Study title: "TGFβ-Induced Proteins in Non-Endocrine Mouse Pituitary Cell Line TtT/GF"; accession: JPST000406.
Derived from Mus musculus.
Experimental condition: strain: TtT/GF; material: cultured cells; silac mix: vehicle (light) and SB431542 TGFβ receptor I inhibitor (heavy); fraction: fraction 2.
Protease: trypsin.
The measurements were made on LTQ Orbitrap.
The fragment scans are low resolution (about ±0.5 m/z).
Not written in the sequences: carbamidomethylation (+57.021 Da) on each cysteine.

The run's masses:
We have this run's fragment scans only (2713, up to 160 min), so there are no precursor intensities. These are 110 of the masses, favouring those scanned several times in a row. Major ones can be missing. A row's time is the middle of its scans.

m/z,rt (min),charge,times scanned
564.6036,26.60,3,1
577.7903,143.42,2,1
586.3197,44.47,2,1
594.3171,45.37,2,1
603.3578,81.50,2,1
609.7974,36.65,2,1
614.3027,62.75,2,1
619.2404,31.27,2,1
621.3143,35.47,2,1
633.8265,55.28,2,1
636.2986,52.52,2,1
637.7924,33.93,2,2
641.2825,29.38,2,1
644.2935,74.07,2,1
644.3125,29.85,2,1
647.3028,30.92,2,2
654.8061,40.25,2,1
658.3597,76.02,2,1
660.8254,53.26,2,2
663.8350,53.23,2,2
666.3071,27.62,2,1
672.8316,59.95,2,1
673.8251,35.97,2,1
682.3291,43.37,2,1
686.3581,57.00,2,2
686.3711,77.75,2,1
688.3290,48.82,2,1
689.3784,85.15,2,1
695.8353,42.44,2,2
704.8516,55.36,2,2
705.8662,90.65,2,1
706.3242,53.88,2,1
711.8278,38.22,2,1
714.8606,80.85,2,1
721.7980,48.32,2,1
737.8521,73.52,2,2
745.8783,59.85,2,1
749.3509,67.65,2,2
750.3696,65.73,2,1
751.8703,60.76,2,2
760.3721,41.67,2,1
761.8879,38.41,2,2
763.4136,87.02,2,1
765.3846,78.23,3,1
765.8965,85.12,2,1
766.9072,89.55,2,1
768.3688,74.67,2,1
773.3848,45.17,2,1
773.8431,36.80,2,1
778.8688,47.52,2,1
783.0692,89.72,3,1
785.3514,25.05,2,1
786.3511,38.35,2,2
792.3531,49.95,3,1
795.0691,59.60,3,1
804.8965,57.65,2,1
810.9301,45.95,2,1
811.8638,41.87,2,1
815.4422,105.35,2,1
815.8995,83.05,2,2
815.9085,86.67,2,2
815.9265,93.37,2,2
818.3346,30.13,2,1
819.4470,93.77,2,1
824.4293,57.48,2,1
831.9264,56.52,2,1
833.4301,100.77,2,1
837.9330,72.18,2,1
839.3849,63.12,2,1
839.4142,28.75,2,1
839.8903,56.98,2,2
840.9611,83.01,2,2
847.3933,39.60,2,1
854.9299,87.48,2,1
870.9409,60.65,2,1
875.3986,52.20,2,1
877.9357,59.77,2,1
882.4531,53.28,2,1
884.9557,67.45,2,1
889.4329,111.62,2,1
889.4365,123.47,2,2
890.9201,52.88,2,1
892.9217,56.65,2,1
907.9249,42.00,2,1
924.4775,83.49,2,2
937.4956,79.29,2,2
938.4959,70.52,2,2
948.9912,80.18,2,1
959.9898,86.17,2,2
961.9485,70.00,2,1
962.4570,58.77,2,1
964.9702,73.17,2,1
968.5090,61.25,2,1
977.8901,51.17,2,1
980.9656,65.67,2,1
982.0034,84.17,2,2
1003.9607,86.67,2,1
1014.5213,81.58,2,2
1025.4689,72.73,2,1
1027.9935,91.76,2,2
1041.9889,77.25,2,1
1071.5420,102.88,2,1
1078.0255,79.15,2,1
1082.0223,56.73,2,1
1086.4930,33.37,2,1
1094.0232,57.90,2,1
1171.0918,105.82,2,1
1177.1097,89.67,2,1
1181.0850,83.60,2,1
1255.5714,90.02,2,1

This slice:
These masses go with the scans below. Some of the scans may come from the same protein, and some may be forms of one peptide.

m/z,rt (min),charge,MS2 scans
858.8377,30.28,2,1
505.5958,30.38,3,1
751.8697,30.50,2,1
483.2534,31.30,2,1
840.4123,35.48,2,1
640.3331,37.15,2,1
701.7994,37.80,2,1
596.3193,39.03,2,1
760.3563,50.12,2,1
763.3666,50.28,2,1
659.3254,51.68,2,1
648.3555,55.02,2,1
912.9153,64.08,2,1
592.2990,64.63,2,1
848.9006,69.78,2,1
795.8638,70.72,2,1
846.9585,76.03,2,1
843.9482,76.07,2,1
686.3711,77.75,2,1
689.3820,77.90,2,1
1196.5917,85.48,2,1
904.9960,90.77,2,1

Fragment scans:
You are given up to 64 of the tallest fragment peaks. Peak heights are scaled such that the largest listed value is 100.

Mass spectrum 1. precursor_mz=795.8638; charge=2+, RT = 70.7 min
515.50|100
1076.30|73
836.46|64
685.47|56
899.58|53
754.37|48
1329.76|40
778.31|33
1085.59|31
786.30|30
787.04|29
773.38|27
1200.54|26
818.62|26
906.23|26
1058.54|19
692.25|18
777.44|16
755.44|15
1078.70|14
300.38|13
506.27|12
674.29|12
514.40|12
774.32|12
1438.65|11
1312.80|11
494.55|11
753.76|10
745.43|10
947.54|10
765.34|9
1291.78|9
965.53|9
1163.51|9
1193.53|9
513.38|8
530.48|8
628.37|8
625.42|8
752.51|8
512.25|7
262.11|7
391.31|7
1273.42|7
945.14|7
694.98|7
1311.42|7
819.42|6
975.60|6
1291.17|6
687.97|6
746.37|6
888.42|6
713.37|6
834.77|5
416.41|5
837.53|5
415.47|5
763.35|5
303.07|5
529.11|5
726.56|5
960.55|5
Sequence: TCEDWVDGISQFK[Label:13C(6)]
Confidence: 99%
Other possibilities: none
Protein: Serine hydrolase BPHL (Bphl, Q8R164)
What each peak is: y4 (515.50) | b9 (1076.30) | y6 (685.47) | y8 (899.58) | y11 (1329.76) | y9 (1085.59) | precursor-H2O 2+ (787.04) | b6-H2O (773.38) | y10 (1200.54) | b7 (906.23) | b9-H2O (1058.54) | b5 (692.25) | y2 (300.38) | b4 (506.27) | b5-H2O (674.29) | b6-H2O iso1 (774.32) | b12 (1438.65) | y11-NH3 (1312.80) | y12 2+ (745.43) | b11 (1291.78) | b10 (1163.51) | y5 (628.37) | b2 (262.11) | b3 (391.31) | b11-H2O (1273.42) | b7-H2O (888.42) | a6 (763.35)

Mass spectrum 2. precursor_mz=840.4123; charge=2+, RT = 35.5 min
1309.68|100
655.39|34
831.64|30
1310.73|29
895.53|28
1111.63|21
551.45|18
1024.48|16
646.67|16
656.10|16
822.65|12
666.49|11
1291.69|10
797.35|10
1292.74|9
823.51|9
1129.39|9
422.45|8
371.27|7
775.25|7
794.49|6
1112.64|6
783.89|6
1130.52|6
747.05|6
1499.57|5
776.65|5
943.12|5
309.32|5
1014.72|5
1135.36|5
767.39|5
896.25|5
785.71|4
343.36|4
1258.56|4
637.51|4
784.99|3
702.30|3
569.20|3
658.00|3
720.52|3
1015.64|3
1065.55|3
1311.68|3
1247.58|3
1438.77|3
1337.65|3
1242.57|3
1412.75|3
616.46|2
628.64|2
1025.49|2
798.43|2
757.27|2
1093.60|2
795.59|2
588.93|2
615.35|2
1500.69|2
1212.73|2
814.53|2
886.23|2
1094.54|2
Sequence: LGAEPTSETQDELQR[Label:13C(6)]
Confidence: 99%
Other possibilities: none
Protein: Nuclear valosin-containing protein-like (Nvl, Q9DBY8)
What each peak is: y11 (1309.68) | y11 2+ (655.39) | precursor-H2O 2+ (831.64) | y11 iso1 (1310.73) | y7 (895.53) | y9 (1111.63) | y4 or b6-H2O (551.45) | y8 (1024.48) | y11-H2O 2+ (646.67) | y5 (666.49) | y11-H2O (1291.69) | y11-H2O iso1 (1292.74) | b11 (1129.39) | y3 (422.45) | b4 (371.27) | y6 (794.49) | b11 iso1 (1130.52) | b14 (1499.57) | y2 (309.32) | b10 (1014.72) | b8-H2O (767.39) | a4 (343.36) | b12 (1258.56) | b6 (569.20) | b10 iso1 (1015.64) | y12 (1438.77) | y8 iso1 (1025.49) | y9-H2O (1093.60) | y6 iso1 (795.59) | b14 iso1 (1500.69) | y10 (1212.73)

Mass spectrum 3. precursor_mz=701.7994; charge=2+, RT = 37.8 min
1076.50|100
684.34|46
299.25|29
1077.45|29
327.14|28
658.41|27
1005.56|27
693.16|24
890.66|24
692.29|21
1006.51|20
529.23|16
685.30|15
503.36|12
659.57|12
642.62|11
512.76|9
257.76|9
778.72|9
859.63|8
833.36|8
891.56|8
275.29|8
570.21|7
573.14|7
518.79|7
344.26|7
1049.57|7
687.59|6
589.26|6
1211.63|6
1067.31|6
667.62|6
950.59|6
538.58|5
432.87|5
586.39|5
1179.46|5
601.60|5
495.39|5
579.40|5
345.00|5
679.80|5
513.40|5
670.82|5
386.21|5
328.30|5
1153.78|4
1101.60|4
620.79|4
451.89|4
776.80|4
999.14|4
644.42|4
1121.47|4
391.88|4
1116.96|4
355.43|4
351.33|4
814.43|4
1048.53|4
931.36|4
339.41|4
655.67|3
Sequence: YYADGEDAYAMK[Label:13C(6)]
Confidence: 99%
Other possibilities: none
Protein: N-alpha-acetyltransferase 10 (Naa10, Q9QY36) (or a close relative)
What each peak is: y10 (1076.50) | a2 (299.25) | y10 iso1 (1077.45) | b2 (327.14) | y9 (1005.56) | y9 iso1 (1006.51) | y9 2+ (503.36) | y7 (833.36) | b5 (570.21) | y5 (589.26) | b7 (814.43) | b9 (1048.53)

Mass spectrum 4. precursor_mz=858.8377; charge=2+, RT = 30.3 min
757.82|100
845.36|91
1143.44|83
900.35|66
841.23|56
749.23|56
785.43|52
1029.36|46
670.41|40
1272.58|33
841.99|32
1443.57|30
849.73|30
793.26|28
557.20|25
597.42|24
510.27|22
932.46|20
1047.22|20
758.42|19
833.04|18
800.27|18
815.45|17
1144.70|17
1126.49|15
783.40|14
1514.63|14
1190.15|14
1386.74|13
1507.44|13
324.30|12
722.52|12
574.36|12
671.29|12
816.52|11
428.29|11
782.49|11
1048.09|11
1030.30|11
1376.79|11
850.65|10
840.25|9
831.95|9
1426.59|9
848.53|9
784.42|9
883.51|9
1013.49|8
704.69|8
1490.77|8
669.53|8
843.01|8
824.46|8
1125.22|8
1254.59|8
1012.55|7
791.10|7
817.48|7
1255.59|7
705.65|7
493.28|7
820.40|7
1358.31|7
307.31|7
Sequence: MAAGNENEDDCWNGK[Label:13C(6)]
Confidence: 99%
Other possibilities: none
Protein: Glypican-4 (Gpc4, P51655)
What each peak is: y13 2+ (757.82) | y9 (1143.44) | y7 (900.35) | y6 (785.43) | y8 (1029.36) | y5 (670.41) | y10 (1272.58) | y12 (1443.57) | precursor-H2O 2+ (849.73) | y14 2+ (793.26) | b6-NH3 (557.20) | y4 (510.27) | b9 (932.46) | b10 (1047.22) | b8-NH3 (800.27) | y9-NH3 (1126.49) | y13 (1514.63) | y11 (1386.74) | b13 (1507.44) | y3 (324.30) | y12 2+ (722.52) | b6 (574.36) | b5-NH3 (428.29) | b10 iso1 (1048.09) | y12-NH3 (1426.59) | y10-H2O (1254.59) | y8-NH3 (1012.55) | y4-NH3 (493.28) | y3-NH3 (307.31)

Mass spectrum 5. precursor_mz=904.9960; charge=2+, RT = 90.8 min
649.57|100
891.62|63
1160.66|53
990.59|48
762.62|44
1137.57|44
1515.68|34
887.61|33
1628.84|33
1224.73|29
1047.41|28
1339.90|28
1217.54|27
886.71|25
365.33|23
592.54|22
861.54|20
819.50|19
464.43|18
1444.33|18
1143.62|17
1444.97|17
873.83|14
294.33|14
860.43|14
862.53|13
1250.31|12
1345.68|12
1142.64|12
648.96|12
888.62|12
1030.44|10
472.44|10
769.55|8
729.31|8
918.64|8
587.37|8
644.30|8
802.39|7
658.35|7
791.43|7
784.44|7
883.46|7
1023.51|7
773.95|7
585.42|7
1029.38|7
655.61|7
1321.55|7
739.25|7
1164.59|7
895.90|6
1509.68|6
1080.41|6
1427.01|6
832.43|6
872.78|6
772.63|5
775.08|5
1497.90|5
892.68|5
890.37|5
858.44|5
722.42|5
Sequence: LENIDSFVELGQVALR[Label:13C(6)]
Confidence: 99%
Other possibilities: none
Protein: Nicastrin (Ncstn, P57716)
What each peak is: y6 (649.57) | y8 (891.62) | b10 (1160.66) | y9 (990.59) | y7 (762.62) | y10 (1137.57) | b14 (1515.68) | b15 (1628.84) | y11 (1224.73) | b9 (1047.41) | y12 (1339.90) | b11 (1217.54) | y3 (365.33) | y5 (592.54) | b7 (819.50) | y4 (464.43) | b10-NH3 (1143.62) | b13 (1444.97) | y2 (294.33) | b12 (1345.68) | b10-H2O (1142.64) | b9-NH3 (1030.44) | b8 (918.64) | a6 (644.30) | b7-NH3 (802.39) | a7 (791.43) | b5 (585.42) | b9-H2O (1029.38) | b14-H2O (1497.90) | y8 iso1 (892.68)

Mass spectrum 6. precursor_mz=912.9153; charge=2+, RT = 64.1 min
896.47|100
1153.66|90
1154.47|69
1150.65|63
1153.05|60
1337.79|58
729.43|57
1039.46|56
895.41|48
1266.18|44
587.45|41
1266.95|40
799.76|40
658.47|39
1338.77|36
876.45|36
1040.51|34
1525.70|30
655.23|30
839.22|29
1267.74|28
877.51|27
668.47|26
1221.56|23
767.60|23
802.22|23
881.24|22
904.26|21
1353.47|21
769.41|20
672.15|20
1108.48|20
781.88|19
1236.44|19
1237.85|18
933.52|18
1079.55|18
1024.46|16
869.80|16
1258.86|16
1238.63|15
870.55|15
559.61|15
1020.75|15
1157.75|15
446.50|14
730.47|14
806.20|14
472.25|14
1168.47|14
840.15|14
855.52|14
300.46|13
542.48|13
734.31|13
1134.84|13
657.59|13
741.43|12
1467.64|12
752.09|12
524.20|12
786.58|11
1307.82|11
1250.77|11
Sequence: LNMEAINYM[Oxidation]AADGDFK[Label:13C(6)]
Confidence: 99%
Other possibilities: none
Protein: Galectin-1 (Lgals1, P16045)
What each peak is: y10 (1153.66) | y10 iso1 (1154.47) | y12 (1337.79) | y7 (729.43) | y9 (1039.46) | y5 (587.45) | y14 2+ (799.76) | y6 (658.47) | y12 iso1 (1338.77) | y8 (876.45) | y9 iso1 (1040.51) | b14 (1525.70) | b11-NH3 (1221.56) | precursor-H2O 2+ (904.26) | b12 (1353.47) | b7-NH3 (769.41) | b9-NH3 (1079.55) | y7 iso1 (730.47) | y4 (472.25) | y2 (300.46) | b5-NH3 (542.48) | b7 (786.58)

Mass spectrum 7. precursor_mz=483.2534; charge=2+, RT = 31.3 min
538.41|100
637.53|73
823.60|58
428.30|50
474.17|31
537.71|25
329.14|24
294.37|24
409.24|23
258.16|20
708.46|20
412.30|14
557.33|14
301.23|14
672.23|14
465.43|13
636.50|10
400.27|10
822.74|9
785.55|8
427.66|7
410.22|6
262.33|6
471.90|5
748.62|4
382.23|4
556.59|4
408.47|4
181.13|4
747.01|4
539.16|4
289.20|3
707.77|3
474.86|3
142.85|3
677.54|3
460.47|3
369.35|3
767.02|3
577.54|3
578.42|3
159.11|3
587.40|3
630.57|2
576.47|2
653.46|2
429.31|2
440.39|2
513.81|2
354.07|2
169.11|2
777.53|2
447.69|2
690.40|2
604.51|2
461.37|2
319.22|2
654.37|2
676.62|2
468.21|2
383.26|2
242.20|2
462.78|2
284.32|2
Sequence: AADAVEDLR[Label:13C(6)]
Confidence: 99%
Other possibilities: none
Protein: Protein kinase C and casein kinase substrate in neurons protein 2 (Pacsin2, Q9WVE8)
What each peak is: y4 (538.41) | y5 (637.53) | y7 (823.60) | b5 (428.30) | precursor-H2O 2+ (474.17) | b4 (329.14) | y2 (294.37) | y3 (409.24) | b3 (258.16) | y6 (708.46) | y7 2+ (412.30) | b6 (557.33) | a4 (301.23) | b7 (672.23) | a5 (400.27) | b8 (785.55) | y1 (181.13) | b5 iso1 (429.31) | y6-H2O (690.40)

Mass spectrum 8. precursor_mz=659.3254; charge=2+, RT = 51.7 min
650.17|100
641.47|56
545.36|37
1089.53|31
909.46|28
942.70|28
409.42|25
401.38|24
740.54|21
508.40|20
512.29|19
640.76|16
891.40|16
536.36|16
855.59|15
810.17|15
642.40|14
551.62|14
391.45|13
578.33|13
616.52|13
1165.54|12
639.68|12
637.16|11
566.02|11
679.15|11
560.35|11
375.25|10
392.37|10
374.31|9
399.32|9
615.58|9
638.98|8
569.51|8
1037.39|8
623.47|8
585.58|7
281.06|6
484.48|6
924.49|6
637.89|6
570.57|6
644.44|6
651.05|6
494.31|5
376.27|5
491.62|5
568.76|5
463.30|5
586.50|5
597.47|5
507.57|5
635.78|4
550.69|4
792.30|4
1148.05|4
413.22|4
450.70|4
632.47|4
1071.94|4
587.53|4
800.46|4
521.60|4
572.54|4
Sequence: LDFSDTMVQQK[Label:13C(6)]
Confidence: 99%
Other possibilities: none
Protein: Serine/threonine-protein kinase N2 (Pkn2, Q8BWW9)
What each peak is: precursor-H2O 2+ (650.17) | y9 2+ (545.36) | y9 (1089.53) | b8 (909.46) | y8 (942.70) | y3 (409.42) | y6 (740.54) | y4 (508.40) | b8-H2O (891.40) | y7 (855.59) | b7 (810.17) | y3-H2O (391.45) | b5 (578.33) | b10 (1165.54) | y5 (639.68) | b6 (679.15) | b5-H2O (560.35) | b9 (1037.39) | y8-H2O (924.49) | b4 (463.30) | b7-H2O (792.30)

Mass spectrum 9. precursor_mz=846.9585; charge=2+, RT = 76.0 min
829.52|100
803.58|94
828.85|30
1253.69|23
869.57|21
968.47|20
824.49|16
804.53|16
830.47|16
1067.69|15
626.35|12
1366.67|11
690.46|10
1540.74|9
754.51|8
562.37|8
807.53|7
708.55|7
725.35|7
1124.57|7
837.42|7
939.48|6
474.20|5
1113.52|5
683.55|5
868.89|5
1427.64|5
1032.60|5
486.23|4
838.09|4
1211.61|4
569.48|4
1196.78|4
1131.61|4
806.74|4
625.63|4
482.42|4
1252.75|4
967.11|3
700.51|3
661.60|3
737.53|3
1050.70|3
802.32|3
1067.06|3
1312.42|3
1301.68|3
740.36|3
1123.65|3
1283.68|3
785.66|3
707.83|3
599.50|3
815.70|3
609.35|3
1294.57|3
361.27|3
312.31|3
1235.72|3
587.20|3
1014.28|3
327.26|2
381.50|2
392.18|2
Sequence: VNIIGEVVDQGSTDLK[Label:13C(6)]
Confidence: 99%
Other possibilities: none
Protein: Gamma-adducin (Add3, Q9QYB5)
What each peak is: y12 (1253.69) | y8 (869.57) | y9 (968.47) | b8 (824.49) | y10 or b10 (1067.69) | y6 or b6 (626.35) | y13 (1366.67) | b15 (1540.74) | y7 (754.51) | b8-NH3 (807.53) | b7 (725.35) | b11 (1124.57) | b9 (939.48) | b14 (1427.64) | precursor-H2O 2+ (838.09) | b12 (1211.61) | y4 (482.42) | y14 2+ (740.36) | b13-H2O (1294.57) | y12-H2O (1235.72) | b3 (327.26)

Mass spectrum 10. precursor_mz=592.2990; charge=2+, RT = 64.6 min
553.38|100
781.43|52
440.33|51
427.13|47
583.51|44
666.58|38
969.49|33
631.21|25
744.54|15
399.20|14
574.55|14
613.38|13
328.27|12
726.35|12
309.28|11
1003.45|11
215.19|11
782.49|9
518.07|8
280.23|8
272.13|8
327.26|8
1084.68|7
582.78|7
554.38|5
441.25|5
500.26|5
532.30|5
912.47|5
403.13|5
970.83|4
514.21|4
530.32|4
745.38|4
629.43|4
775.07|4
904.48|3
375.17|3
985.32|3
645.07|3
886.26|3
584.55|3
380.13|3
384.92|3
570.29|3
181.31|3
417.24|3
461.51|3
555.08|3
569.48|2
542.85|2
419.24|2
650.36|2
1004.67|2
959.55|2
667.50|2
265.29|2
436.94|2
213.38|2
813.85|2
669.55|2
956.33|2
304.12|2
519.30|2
Sequence: VDGMDILCVR[Label:13C(6)]
Confidence: 99%
Other possibilities: none
Protein: Pyruvate dehydrogenase E1 component subunit alpha, somatic form, mitochondrial (Pdha1, P35486)
What each peak is: y4 (553.38) | y6 (781.43) | y3 (440.33) | precursor-H2O 2+ (583.51) | y5 (666.58) | y8 (969.49) | b6 (631.21) | b7 (744.54) | b6-H2O (613.38) | b7-H2O (726.35) | b9 (1003.45) | b2 (215.19) | y6 iso1 (782.49) | b5 (518.07) | y2 (280.23) | b3 (272.13) | y9 (1084.68) | y4 iso1 (554.38) | y3 iso1 (441.25) | b5-H2O (500.26) | y7 (912.47) | b4 (403.13) | b7 iso1 (745.38) | b8 (904.48) | a4 (375.17) | b8-H2O (886.26) | y1 (181.31) | y9 2+ (542.85) | y5 iso1 (667.50)

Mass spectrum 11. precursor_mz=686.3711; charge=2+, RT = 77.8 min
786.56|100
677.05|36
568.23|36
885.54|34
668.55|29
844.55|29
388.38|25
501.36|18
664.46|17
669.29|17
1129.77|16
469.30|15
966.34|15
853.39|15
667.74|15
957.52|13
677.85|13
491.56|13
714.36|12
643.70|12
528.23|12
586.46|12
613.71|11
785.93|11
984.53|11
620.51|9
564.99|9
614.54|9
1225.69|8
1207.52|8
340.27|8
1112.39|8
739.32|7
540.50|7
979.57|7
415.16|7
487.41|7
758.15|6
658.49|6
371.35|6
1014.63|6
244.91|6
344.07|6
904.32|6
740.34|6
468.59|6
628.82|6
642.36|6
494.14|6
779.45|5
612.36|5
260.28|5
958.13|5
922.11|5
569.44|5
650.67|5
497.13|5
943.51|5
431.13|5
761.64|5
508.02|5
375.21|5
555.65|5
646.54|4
Sequence: EIDEVGDLLQLK
Confidence: 99%
Other possibilities: none
Protein: Serine palmitoyltransferase 2 (Sptlc2, P97363)
What each peak is: y7 (786.56) | precursor-H2O 2+ (677.05) | b5-H2O (568.23) | y8 (885.54) | y3 (388.38) | y4 (501.36) | y10 (1129.77) | b4-H2O (469.30) | b8-H2O (853.39) | b5 (586.46) | b9 (984.53) | b11 (1225.69) | b3-H2O (340.27) | b4 (487.41) | y3-NH3 (371.35) | y9 (1014.63) | y2 (260.28) | y9 2+ (508.02)

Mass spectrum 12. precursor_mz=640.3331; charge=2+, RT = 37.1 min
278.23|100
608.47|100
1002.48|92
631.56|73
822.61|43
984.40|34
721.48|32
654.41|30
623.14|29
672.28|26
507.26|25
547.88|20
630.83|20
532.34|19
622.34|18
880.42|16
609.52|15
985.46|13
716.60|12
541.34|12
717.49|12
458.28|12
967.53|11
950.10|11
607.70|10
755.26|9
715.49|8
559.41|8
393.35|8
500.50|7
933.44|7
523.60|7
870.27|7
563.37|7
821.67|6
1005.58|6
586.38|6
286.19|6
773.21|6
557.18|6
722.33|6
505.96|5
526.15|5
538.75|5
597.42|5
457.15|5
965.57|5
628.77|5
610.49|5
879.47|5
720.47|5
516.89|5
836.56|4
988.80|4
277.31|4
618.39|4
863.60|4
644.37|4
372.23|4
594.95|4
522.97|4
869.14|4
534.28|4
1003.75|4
Sequence: TDLQTITNDPR[Label:13C(6)]
Confidence: 99%
Other possibilities: none
Protein: Collagen alpha-3(VI) chain (Col6a3, E9PWQ3)
What each peak is: y2 (278.23) | y5 (608.47) | b9 (1002.48) | precursor-H2O 2+ (631.56) | y7 (822.61) | b9-H2O (984.40) | y6 (721.48) | b6-H2O (654.41) | b6 (672.28) | y4 (507.26) | y9 2+ (532.34) | y5 iso1 (609.52) | b5-H2O (541.34) | b4 (458.28) | b5 (559.41) | y3 (393.35) | y8-NH3 (933.44) | y6 iso1 (722.33) | a6 (644.37)

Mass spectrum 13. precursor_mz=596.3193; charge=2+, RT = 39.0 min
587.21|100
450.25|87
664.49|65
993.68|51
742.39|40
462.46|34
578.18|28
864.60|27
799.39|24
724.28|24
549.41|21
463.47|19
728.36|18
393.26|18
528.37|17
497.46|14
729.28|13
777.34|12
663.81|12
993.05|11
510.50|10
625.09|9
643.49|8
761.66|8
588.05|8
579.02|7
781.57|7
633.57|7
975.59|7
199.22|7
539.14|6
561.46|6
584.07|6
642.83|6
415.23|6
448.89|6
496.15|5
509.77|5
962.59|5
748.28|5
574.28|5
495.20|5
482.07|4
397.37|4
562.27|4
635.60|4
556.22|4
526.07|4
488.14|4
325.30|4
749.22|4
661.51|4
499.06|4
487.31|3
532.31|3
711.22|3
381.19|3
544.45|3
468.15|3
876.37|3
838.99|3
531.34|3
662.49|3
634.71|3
Sequence: VVESLDVGPDR[Label:13C(6)]
Confidence: 99%
Other possibilities: none
Protein: Collagen alpha-3(VI) chain (Col6a3, E9PWQ3)
What each peak is: precursor-H2O 2+ (587.21) | y4 (450.25) | y6 (664.49) | y9 (993.68) | b7 (742.39) | y8 (864.60) | b8 (799.39) | b7-H2O (724.28) | y5 (549.41) | y3 (393.26) | b5 (528.37) | y9 2+ (497.46) | y7 (777.34) | b5-H2O (510.50) | b6 (643.49) | b8-H2O (781.57) | y9-H2O (975.59) | b2 (199.22) | b4 (415.23) | b4-H2O (397.37) | y5-NH3 (532.31) | y5-H2O (531.34)

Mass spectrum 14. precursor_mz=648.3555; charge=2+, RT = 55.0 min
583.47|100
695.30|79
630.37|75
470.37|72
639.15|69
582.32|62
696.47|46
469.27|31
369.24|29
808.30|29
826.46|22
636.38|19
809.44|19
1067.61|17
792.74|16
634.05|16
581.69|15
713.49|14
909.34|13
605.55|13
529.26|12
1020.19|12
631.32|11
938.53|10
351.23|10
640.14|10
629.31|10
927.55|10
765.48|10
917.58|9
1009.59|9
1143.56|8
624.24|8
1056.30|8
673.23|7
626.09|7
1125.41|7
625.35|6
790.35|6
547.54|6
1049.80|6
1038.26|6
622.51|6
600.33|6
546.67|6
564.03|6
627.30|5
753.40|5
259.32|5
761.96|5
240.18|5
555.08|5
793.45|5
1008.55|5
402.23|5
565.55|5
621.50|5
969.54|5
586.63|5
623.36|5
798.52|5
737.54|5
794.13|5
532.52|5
Sequence: EVEELILTESK[Label:13C(6)]
Confidence: 99%
Other possibilities: none
Protein: Apoptosis inhibitor 5 (Api5, O35841)
What each peak is: y5 (583.47) | b6-H2O (695.30) | y4 (470.37) | precursor-H2O 2+ (639.15) | b5-H2O (582.32) | y6 (696.47) | b4-H2O (469.27) | y3 (369.24) | b7 (826.46) | y9 (1067.61) | b6 (713.49) | y8 (938.53) | y3-H2O (351.23) | b8 (927.55) | b10 (1143.56) | b5 (600.33) | y2 (240.18) | a7 (798.52)

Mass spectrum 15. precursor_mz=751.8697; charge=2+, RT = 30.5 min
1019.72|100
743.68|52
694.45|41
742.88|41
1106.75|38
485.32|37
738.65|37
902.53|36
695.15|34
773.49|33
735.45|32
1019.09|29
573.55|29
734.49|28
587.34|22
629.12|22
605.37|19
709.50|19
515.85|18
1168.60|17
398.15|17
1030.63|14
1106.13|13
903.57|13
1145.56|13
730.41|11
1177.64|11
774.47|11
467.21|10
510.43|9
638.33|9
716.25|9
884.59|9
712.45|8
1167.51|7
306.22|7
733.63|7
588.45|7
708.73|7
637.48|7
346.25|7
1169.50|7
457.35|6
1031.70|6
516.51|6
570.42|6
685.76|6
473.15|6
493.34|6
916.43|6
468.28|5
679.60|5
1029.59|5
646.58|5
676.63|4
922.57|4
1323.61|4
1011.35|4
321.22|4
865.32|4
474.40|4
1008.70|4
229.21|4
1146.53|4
Sequence: DLEDKEGEIQAGAK
Confidence: 99%
Other possibilities: none
Protein: Cytoplasmic dynein 1 intermediate chain 2 (Dync1i2, O88487)
What each peak is: y13 2+ (694.45) | precursor-H2O 2+ (742.88) | y9 (902.53) | y8 (773.49) | y11 2+ (573.55) | y6 (587.34) | y10 2+ (515.85) | y10 (1030.63) | y9 iso1 (903.57) | y11 (1145.56) | b6 (730.41) | y8 iso1 (774.47) | y9-H2O (884.59) | b6-H2O (712.45) | y6 iso1 (588.45) | y4 (346.25) | y5-NH3 (457.35) | y10 iso1 (1031.70) | y6-NH3 (570.42) | b4 (473.15) | b8 (916.43) | b9 (1029.59) | b2 (229.21) | y11 iso1 (1146.53)

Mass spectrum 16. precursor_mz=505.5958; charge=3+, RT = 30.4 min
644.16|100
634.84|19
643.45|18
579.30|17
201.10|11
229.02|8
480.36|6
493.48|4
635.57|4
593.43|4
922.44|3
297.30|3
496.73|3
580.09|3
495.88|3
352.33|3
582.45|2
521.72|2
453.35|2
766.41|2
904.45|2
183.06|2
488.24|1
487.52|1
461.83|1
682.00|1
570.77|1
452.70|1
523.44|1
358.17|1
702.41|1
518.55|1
Sequence: DLEDK[Label:13C(6)]EGEIQAGAK[Label:13C(6)]
Confidence: 99%
Other possibilities: none
Protein: Cytoplasmic dynein 1 intermediate chain 2 (Dync1i2, O88487)
What each peak is: y12 2+ (644.16) | y12-H2O 2+ (634.84) | y11 2+ or a5 (579.30) | a2 (201.10) | b2 (229.02) | y5 (480.36) | y6 (593.43) | b8 (922.44) | y6 2+ (297.30) | y4 (352.33) | b3 (358.17)

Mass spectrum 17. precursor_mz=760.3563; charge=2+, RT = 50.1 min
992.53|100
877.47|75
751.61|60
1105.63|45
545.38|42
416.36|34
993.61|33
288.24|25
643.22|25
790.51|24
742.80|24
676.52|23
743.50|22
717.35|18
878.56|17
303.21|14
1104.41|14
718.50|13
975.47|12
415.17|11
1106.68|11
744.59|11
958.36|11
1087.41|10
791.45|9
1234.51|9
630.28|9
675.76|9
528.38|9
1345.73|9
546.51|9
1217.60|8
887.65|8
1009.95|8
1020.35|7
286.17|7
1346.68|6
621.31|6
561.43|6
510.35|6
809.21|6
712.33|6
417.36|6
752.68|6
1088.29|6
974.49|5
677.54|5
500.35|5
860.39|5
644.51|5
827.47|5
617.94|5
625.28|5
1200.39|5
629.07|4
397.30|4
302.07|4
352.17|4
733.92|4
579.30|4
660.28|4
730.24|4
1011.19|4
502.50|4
Sequence: IGDELDSNMELQR
Confidence: 99%
Other possibilities: none
Protein: Apoptosis regulator BAX (Bax, Q07813)
What each peak is: y8 (992.53) | y7 (877.47) | precursor-H2O 2+ (751.61) | y9 (1105.63) | y4 (545.38) | y3 (416.36) | y8 iso1 (993.61) | b6 (643.22) | y6 (790.51) | y5 (676.52) | y7 iso1 (878.56) | y2 (303.21) | b10 (1104.41) | b9 (975.47) | b4 (415.17) | y9 iso1 (1106.68) | b9-NH3 (958.36) | b10-NH3 (1087.41) | y6 iso1 (791.45) | y10 (1234.51) | b5 (528.38) | b12 (1345.73) | y4 iso1 (546.51) | b11 (1217.60) | b12 iso1 (1346.68) | b5-H2O (510.35) | b7-H2O (712.33) | y3 iso1 (417.36) | b10-NH3 iso1 (1088.29) | y8-H2O (974.49) | y5 iso1 (677.54) | a5 (500.35) | y7-NH3 (860.39) | b8-NH3 (827.47) | y10 2+ (617.94) | b6-H2O (625.28) | b4-H2O (397.30)

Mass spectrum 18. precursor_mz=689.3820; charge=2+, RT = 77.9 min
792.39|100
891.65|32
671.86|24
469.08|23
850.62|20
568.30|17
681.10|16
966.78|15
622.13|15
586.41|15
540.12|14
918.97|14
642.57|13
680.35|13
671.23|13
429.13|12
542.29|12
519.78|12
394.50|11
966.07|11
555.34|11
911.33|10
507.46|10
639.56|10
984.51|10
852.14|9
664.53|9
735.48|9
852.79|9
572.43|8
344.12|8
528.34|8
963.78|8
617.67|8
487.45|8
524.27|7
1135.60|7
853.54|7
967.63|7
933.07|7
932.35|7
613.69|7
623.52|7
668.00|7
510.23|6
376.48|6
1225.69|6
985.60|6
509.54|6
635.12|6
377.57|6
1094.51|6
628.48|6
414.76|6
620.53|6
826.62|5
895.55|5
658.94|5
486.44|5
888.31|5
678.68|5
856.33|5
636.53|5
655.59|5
Compared with scan 11, the neutral mass is about 6.02 Da heavier. Shared peaks include scan 11's b4, b5, b9 and b11. Shifted by that mass: scan 11's y3 to 394.50, y4 to 507.46, y7 to 792.39, y8 to 891.65, y10 to 1135.60.
Sequence: EIDEVGDLLQLK[Label:13C(6)]
Confidence: 99%
Other possibilities: none
Protein: Serine palmitoyltransferase 2 (Sptlc2, P97363)
What each peak is: y7 (792.39) | y8 (891.65) | b4-H2O (469.08) | b5-H2O (568.30) | b5 (586.41) | precursor-H2O 2+ (680.35) | y3 (394.50) | y4 (507.46) | b9 (984.51) | y6 (735.48) | b4 (487.45) | y10 (1135.60) | b8-H2O (853.54) | y3-H2O (376.48) | b11 (1225.69) | b9 iso1 (985.60) | b10-H2O (1094.51) | y5 (620.53)

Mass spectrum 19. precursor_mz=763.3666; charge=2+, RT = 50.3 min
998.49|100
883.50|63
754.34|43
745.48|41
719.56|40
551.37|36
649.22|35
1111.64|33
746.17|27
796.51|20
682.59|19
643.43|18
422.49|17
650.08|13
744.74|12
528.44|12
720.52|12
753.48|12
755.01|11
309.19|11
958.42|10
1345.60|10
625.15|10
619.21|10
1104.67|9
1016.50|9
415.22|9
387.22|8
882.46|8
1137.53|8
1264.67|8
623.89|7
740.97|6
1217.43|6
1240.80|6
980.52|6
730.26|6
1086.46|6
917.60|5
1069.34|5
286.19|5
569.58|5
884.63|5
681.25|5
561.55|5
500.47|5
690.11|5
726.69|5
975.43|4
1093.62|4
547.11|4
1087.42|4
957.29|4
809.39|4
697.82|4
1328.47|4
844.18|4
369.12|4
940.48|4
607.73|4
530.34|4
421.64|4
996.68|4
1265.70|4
Relative to scan 17, the neutral mass is about 6.02 Da heavier. Recurring here: that scan's b4, b5, b6, b9, b10, b11 and b12. Moved by the same mass: that scan's y2 to 309.19, y3 to 422.49, y4 to 551.37, y5 to 682.59, y6 to 796.51.
Sequence: IGDELDSNMELQR[Label:13C(6)]
Confidence: 99%
Other possibilities: none
Protein: Apoptosis regulator BAX (Bax, Q07813)
What each peak is: y8 (998.49) | y7 (883.50) | precursor-H2O 2+ (754.34) | y4 (551.37) | y9 (1111.64) | y6 (796.51) | y5 (682.59) | b6 (643.43) | y3 (422.49) | b5 (528.44) | y2 (309.19) | b9-NH3 (958.42) | b12 (1345.60) | b10 (1104.67) | b4 (415.22) | a4 (387.22) | b11 (1217.43) | y10 (1240.80) | y8-H2O (980.52) | b7 (730.26) | b10-H2O (1086.46) | b3 (286.19) | y7 iso1 (884.63) | b9 (975.43) | y9-H2O (1093.62)

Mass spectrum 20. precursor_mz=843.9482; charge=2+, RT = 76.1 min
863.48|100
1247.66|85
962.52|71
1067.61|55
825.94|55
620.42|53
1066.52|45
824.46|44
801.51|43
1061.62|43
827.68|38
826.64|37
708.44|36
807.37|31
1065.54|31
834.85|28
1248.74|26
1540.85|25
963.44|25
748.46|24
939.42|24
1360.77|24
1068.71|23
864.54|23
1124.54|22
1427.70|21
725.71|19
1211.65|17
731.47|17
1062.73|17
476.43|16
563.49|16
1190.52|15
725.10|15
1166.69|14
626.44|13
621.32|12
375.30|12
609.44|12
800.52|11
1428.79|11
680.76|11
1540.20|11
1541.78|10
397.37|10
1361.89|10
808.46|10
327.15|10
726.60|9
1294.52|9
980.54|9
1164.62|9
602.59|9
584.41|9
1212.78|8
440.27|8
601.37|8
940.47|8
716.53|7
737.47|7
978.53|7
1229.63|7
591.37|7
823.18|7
Against scan 9, the neutral mass is about 6.02 Da lighter. The peaks in common include that scan's b3, b8, b9, b11, b12, b14 and b15. Shifted by that mass: scan 9's y4 to 476.43, y7 to 748.46, y8 to 863.48, y9 to 962.52, y12 to 1247.66.
Sequence: VNIIGEVVDQGSTDLK
Confidence: 99%
Other possibilities: none
Protein: Gamma-adducin (Add3, Q9QYB5)
What each peak is: y8 (863.48) | y12 (1247.66) | y9 (962.52) | b10 (1067.61) | y6 (620.42) | b8 (824.46) | y10 (1061.62) | b7-NH3 (708.44) | precursor-H2O 2+ (834.85) | y12 iso1 (1248.74) | b15 (1540.85) | y9 iso1 (963.44) | y7 (748.46) | b9 (939.42) | y13 (1360.77) | b10 iso1 (1068.71) | y8 iso1 (864.54) | b11 (1124.54) | b14 (1427.70) | b12 (1211.65) | y7-NH3 (731.47) | y10 iso1 (1062.73) | y4 (476.43) | y5 (563.49) | y11 (1190.52) | b6 (626.44) | y6 iso1 (621.32) | y3 (375.30) | b6-NH3 (609.44) | b14 iso1 (1428.79) | b15 iso1 (1541.78) | y13 iso1 (1361.89) | b3 (327.15) | b12 iso1 (1212.78) | b4 (440.27) | b9 iso1 (940.47) | y14 2+ (737.47) | y12-H2O (1229.63)

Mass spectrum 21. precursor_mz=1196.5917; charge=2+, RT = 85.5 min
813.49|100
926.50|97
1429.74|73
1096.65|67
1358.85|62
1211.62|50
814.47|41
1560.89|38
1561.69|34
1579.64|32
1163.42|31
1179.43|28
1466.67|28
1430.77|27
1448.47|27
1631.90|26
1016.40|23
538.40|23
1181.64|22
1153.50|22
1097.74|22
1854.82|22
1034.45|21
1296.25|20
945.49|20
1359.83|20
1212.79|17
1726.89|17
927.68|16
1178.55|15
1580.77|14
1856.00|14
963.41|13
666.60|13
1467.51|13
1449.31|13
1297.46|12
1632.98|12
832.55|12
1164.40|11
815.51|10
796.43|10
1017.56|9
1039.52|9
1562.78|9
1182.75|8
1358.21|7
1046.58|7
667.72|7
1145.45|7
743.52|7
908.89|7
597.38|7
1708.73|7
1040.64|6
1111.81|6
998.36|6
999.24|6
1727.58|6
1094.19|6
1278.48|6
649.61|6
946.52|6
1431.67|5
Sequence: SVDETTQAMAFDGIIFQGQSLK[Label:13C(6)]
Confidence: 99%
Other possibilities: none
Protein: Splicing factor U2AF 65 kDa subunit (U2af2, P26369)
What each peak is: y7 (813.49) | y8 (926.50) | y13 (1429.74) | y10 (1096.65) | y12 (1358.85) | y11 (1211.62) | y7 iso1 (814.47) | y14 (1560.89) | y14 iso1 (1561.69) | b15 (1579.64) | b11-H2O (1163.42) | b14 (1466.67) | y13 iso1 (1430.77) | y15 (1631.90) | b10-H2O (1016.40) | y5 (538.40) | b11 (1181.64) | a11 or y21 2+ (1153.50) | y10 iso1 (1097.74) | b17 (1854.82) | b10 (1034.45) | b9-H2O (945.49) | y12 iso1 (1359.83) | y11 iso1 (1212.79) | b16 (1726.89) | y8 iso1 (927.68) | b15 iso1 (1580.77) | b17 iso1 (1856.00) | b9 (963.41) | b14 iso1 (1467.51) | y15 iso1 (1632.98) | b8 (832.55) | b11-H2O iso1 (1164.40) | y7-NH3 (796.43) | b10-H2O iso1 (1017.56) | y9 (1039.52) | b11 iso1 (1182.75) | y11-H2O 2+ (597.38) | b16-H2O (1708.73) | y9 iso1 (1040.64) | b12-H2O (1278.48)

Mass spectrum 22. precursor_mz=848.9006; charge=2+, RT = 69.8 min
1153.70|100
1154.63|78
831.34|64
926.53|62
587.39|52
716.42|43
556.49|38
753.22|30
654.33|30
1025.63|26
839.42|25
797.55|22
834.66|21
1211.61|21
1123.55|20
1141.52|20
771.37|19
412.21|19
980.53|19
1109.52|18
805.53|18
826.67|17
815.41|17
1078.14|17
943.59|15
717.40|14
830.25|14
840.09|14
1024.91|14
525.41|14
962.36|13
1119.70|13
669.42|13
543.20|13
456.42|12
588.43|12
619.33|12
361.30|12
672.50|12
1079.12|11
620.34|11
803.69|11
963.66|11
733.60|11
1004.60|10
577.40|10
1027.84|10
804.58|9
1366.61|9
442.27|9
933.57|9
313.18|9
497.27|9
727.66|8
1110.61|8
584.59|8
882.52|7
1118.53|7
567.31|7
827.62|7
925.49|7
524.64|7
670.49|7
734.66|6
Sequence: ELDQWVEQLNECK[Label:13C(6)]
Confidence: 99%
Other possibilities: none
Protein: Serine/threonine-protein phosphatase 2A catalytic subunit beta isoform (Ppp2cb, P62715)
What each peak is: y7 (926.53) | y4 (556.49) | b5-H2O (654.33) | y8 (1025.63) | y6 (797.55) | y9 (1211.61) | b9-H2O (1123.55) | b9 (1141.52) | b6 (771.37) | precursor-H2O 2+ (840.09) | y5 (669.42) | b5 (672.50) | b11-H2O (1366.61) | y3 (442.27) | y2 (313.18) | b7-H2O (882.52)

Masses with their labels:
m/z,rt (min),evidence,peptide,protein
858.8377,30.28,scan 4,MAAGNENEDDCWNGK[Label:13C(6)],Gpc4
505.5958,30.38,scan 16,DLEDK[Label:13C(6)]EGEIQAGAK[Label:13C(6)],Dync1i2
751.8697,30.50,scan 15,DLEDKEGEIQAGAK,Dync1i2
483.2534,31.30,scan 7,AADAVEDLR[Label:13C(6)],Pacsin2
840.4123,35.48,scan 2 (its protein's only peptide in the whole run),LGAEPTSETQDELQR[Label:13C(6)],Nvl (rests on one peptide)
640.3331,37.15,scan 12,TDLQTITNDPR[Label:13C(6)],Col6a3
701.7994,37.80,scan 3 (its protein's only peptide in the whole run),YYADGEDAYAMK[Label:13C(6)],Naa10 (or a close relative) (rests on one peptide)
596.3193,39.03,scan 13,VVESLDVGPDR[Label:13C(6)],Col6a3
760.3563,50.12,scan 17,IGDELDSNMELQR,Bax
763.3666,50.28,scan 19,IGDELDSNMELQR[Label:13C(6)],Bax
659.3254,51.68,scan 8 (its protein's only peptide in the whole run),LDFSDTMVQQK[Label:13C(6)],Pkn2 (rests on one peptide)
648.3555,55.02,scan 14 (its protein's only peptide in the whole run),EVEELILTESK[Label:13C(6)],Api5 (rests on one peptide)
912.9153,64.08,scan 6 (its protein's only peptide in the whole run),LNMEAINYM[Oxidation]AADGDFK[Label:13C(6)],Lgals1 (rests on one peptide)
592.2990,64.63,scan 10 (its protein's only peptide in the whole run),VDGMDILCVR[Label:13C(6)],Pdha1 (rests on one peptide)
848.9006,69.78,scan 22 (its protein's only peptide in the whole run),ELDQWVEQLNECK[Label:13C(6)],Ppp2cb (rests on one peptide)
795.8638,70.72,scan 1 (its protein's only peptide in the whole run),TCEDWVDGISQFK[Label:13C(6)],Bphl (rests on one peptide)
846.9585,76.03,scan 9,VNIIGEVVDQGSTDLK[Label:13C(6)],Add3
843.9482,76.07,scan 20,VNIIGEVVDQGSTDLK,Add3
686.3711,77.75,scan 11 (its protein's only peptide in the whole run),EIDEVGDLLQLK,Sptlc2 (rests on one peptide)
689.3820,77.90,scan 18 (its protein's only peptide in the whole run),EIDEVGDLLQLK[Label:13C(6)],Sptlc2 (rests on one peptide)
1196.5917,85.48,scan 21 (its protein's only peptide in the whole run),SVDETTQAMAFDGIIFQGQSLK[Label:13C(6)],U2af2 (rests on one peptide)
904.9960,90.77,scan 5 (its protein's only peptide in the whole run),LENIDSFVELGQVALR[Label:13C(6)],Ncstn (rests on one peptide)

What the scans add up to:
- Scans 12 and 13: 2 peptides of Collagen alpha-3(VI) chain (Col6a3, E9PWQ3). These scans cover residues 1051-1061 and 1578-1588 of its 3284 residues.